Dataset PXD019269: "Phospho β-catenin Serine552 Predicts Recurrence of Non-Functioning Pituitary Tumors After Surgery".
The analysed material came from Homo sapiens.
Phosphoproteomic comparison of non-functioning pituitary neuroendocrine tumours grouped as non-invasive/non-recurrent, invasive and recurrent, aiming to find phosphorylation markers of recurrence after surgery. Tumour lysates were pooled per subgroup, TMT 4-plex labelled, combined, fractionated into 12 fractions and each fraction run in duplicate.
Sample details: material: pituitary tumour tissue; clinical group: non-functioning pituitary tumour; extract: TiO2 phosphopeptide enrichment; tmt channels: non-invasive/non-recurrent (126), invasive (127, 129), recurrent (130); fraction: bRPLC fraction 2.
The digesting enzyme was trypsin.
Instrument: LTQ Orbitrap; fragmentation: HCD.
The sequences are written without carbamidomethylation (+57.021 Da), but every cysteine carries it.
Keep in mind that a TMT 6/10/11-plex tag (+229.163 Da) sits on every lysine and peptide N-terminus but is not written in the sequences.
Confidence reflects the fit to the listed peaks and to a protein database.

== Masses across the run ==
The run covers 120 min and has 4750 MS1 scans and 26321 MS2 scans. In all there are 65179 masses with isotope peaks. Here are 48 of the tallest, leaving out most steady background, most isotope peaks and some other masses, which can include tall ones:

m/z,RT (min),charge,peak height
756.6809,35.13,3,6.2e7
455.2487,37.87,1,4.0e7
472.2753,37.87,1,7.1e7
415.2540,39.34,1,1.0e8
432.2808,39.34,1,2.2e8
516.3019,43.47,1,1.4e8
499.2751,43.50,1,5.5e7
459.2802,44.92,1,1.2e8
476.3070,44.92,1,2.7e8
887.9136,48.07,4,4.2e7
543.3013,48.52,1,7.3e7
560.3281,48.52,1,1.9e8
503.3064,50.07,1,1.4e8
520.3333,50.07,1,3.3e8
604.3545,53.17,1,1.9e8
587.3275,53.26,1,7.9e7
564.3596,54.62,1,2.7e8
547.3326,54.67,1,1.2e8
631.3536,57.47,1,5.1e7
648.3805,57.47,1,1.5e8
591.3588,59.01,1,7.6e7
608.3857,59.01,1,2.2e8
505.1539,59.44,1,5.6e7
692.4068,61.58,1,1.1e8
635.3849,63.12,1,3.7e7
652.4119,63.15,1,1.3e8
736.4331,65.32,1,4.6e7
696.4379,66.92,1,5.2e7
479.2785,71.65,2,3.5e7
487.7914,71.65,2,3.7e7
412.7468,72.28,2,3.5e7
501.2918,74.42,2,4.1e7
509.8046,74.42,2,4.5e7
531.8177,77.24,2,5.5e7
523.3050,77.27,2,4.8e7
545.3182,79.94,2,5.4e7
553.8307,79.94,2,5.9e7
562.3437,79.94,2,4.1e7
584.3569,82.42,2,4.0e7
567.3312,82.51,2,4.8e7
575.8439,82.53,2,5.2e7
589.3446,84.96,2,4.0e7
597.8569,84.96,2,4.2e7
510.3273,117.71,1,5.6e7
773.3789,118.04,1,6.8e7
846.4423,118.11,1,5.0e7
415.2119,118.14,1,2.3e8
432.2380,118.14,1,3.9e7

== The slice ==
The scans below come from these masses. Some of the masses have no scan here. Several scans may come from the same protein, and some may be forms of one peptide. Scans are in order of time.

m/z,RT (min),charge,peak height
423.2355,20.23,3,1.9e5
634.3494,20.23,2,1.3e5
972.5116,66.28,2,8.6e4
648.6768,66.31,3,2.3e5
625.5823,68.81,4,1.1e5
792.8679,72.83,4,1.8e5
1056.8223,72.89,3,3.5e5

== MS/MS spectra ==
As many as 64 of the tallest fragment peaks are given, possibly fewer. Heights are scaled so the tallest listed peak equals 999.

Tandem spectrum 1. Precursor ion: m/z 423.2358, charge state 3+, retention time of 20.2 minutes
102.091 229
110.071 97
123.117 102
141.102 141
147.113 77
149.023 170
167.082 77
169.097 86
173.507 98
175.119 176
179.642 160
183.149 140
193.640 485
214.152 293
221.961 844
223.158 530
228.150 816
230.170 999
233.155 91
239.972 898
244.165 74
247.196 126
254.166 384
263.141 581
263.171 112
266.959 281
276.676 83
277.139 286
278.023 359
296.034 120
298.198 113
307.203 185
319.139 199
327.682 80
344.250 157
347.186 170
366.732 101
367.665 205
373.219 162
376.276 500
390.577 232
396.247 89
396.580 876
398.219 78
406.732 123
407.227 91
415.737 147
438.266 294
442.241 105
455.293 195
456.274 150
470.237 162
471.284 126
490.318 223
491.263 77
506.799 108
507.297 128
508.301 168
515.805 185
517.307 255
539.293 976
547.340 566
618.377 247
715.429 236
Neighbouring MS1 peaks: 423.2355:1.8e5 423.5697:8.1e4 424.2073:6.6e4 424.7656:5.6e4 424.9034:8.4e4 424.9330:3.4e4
Ions assigned: y1 +K = 376.276; y2 +N = 490.318; y3 +G = 547.340; y4 +A = 618.377; y5 +P = 715.429; b1++ +R = 193.640; b2++ +S(ph) = 277.139; b2-H3PO4 = 455.293; b2-H3PO4++ = 228.150; b3-H3PO4++ = 276.676; precursor-H3PO4+++ = 390.577; tag ion = 230.170
Best hit: RS(ph)PAGNK
Probability: 99%
Not ruled out: none
Protein: FERM, ARHGEF and pleckstrin domain-containing protein 1 (FARP1, Q9Y4F1)

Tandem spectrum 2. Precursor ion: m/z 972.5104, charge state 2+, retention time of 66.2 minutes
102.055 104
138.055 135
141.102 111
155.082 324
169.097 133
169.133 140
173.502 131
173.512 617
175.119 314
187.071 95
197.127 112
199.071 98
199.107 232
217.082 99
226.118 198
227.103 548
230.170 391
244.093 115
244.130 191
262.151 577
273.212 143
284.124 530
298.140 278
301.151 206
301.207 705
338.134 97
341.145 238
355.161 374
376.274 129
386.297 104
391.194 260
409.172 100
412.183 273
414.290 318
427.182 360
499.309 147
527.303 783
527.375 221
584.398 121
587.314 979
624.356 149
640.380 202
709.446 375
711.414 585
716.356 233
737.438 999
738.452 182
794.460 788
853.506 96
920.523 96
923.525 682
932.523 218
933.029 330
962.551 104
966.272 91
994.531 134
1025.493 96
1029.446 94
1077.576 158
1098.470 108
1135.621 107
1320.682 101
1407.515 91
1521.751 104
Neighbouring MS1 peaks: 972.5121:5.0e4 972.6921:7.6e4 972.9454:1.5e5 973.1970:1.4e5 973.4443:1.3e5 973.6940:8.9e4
Ions assigned: y1 +R = 175.119; y6 = 640.380; y7 +A = 711.414; y10 +PAD = 994.531; b1 +A = 301.207; b2 +L = 414.290; b3 +I = 527.375; b4 +G = 584.398; b10-H3PO4 = 1135.621; a1 = 273.212; a2 = 386.297; precursor-H3PO4++ = 923.525; int PAD = 284.124; int PADA = 355.161; tag ion = 230.170
Best hit: ALIGAT(ph)NPADAPPGTIR
Probability: 99%
Not ruled out: none
Protein: Nucleoside diphosphate kinase 3 (NME3, Q13232)

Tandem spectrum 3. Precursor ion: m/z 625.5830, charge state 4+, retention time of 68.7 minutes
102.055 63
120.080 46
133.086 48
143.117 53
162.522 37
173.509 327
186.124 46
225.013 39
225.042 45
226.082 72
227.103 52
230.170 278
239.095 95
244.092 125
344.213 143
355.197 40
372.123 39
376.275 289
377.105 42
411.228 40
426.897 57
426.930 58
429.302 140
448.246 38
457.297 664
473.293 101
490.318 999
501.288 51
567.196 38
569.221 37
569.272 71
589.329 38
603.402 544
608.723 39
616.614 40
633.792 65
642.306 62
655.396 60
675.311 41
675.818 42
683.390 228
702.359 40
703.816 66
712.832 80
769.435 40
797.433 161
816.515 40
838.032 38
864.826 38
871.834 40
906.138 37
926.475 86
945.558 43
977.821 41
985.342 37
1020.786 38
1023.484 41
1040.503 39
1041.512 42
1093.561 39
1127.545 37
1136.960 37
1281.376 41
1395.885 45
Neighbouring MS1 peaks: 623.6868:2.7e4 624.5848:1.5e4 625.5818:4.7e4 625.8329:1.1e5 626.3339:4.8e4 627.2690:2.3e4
Ions assigned: y1 +K = 376.275; y2 +N = 490.318; y3 +I = 603.402; y5 +NV = 816.515; y6 +E = 945.558; b1 +N = 344.213; b2 +L = 457.297; b4 +PE = 683.390; b5 +N = 797.433; b6 +E = 926.475; y2-NH3 = 473.293; b7-NH3 = 1023.484; a2 = 429.302; a4 = 655.396; a5 = 769.435; int EN-H2O = 226.082; int PE = 227.103; int EN = 244.092; immonium E = 102.055; tag ion = 230.170
Best hit: NLPENENNETGLENVINK
Probability: 99%
Not ruled out: none
Protein: E3 ubiquitin-protein ligase UBR1 (UBR1, Q8IWV7)

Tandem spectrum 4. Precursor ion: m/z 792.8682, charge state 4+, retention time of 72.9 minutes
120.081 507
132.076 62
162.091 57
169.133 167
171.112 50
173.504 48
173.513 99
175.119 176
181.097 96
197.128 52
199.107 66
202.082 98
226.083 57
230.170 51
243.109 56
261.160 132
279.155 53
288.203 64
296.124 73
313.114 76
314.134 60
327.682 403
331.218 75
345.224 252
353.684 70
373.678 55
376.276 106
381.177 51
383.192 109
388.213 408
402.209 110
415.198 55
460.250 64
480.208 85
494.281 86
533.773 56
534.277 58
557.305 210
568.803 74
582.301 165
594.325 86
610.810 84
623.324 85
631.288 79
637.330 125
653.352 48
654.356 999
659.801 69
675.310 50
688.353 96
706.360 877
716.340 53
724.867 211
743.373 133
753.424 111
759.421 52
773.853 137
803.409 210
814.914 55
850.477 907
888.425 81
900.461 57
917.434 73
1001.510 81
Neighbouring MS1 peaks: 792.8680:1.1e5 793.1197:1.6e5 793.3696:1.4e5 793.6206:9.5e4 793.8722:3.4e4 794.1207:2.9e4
Ions assigned: y1 +R = 175.119; y3 +AV = 345.224; y4 +D = 460.250; y5 +P = 557.305; y5++ = 279.155; y6 +P = 654.356; y6++ = 327.682; y7 +V = 753.424; y8 +P = 850.477; b1 +T = 331.218; b2 +Y = 494.281; b3 +E = 623.324; y6-NH3 = 637.330; b4-H3PO4 = 706.360; b5-H3PO4 = 803.409; b6-H3PO4 = 900.461; int PV-CO = 169.133; int GL = 171.112; int PT-H2O = 181.097; int PV = 197.128; int PT = 199.107; int SN = 202.082; int NQ = 243.109; int DPT-H2O = 296.124; int DPT = 314.134; int PPDA = 381.177; int PGLD = 383.192; int PTFSNQ = 675.310; immonium F = 120.081; tag ion = 230.170
Best hit: TYET(ph)PPPS(ph)PGLDPTFSNQPVPPDAVR
Probability: 99%
Not ruled out: none
Protein: MAGUK p55 subfamily member 2 (MPP2, Q14168)

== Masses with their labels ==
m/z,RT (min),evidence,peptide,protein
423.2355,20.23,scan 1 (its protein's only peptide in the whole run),RS(ph)PAGNK,FARP1 (rests on one peptide)
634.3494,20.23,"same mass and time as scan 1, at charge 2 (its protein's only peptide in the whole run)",RS(ph)PAGNK,FARP1 (rests on one peptide)
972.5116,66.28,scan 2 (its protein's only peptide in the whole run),ALIGAT(ph)NPADAPPGTIR,NME3 (rests on one peptide)
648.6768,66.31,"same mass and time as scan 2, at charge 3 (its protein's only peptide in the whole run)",ALIGAT(ph)NPADAPPGTIR,NME3 (rests on one peptide)
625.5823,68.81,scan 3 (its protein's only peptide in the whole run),NLPENENNETGLENVINK,UBR1 (rests on one peptide)
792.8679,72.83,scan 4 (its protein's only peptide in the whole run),TYET(ph)PPPS(ph)PGLDPTFSNQPVPPDAVR,MPP2 (rests on one peptide)
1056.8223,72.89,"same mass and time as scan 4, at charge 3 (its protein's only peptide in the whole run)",TYET(ph)PPPS(ph)PGLDPTFSNQPVPPDAVR,MPP2 (rests on one peptide)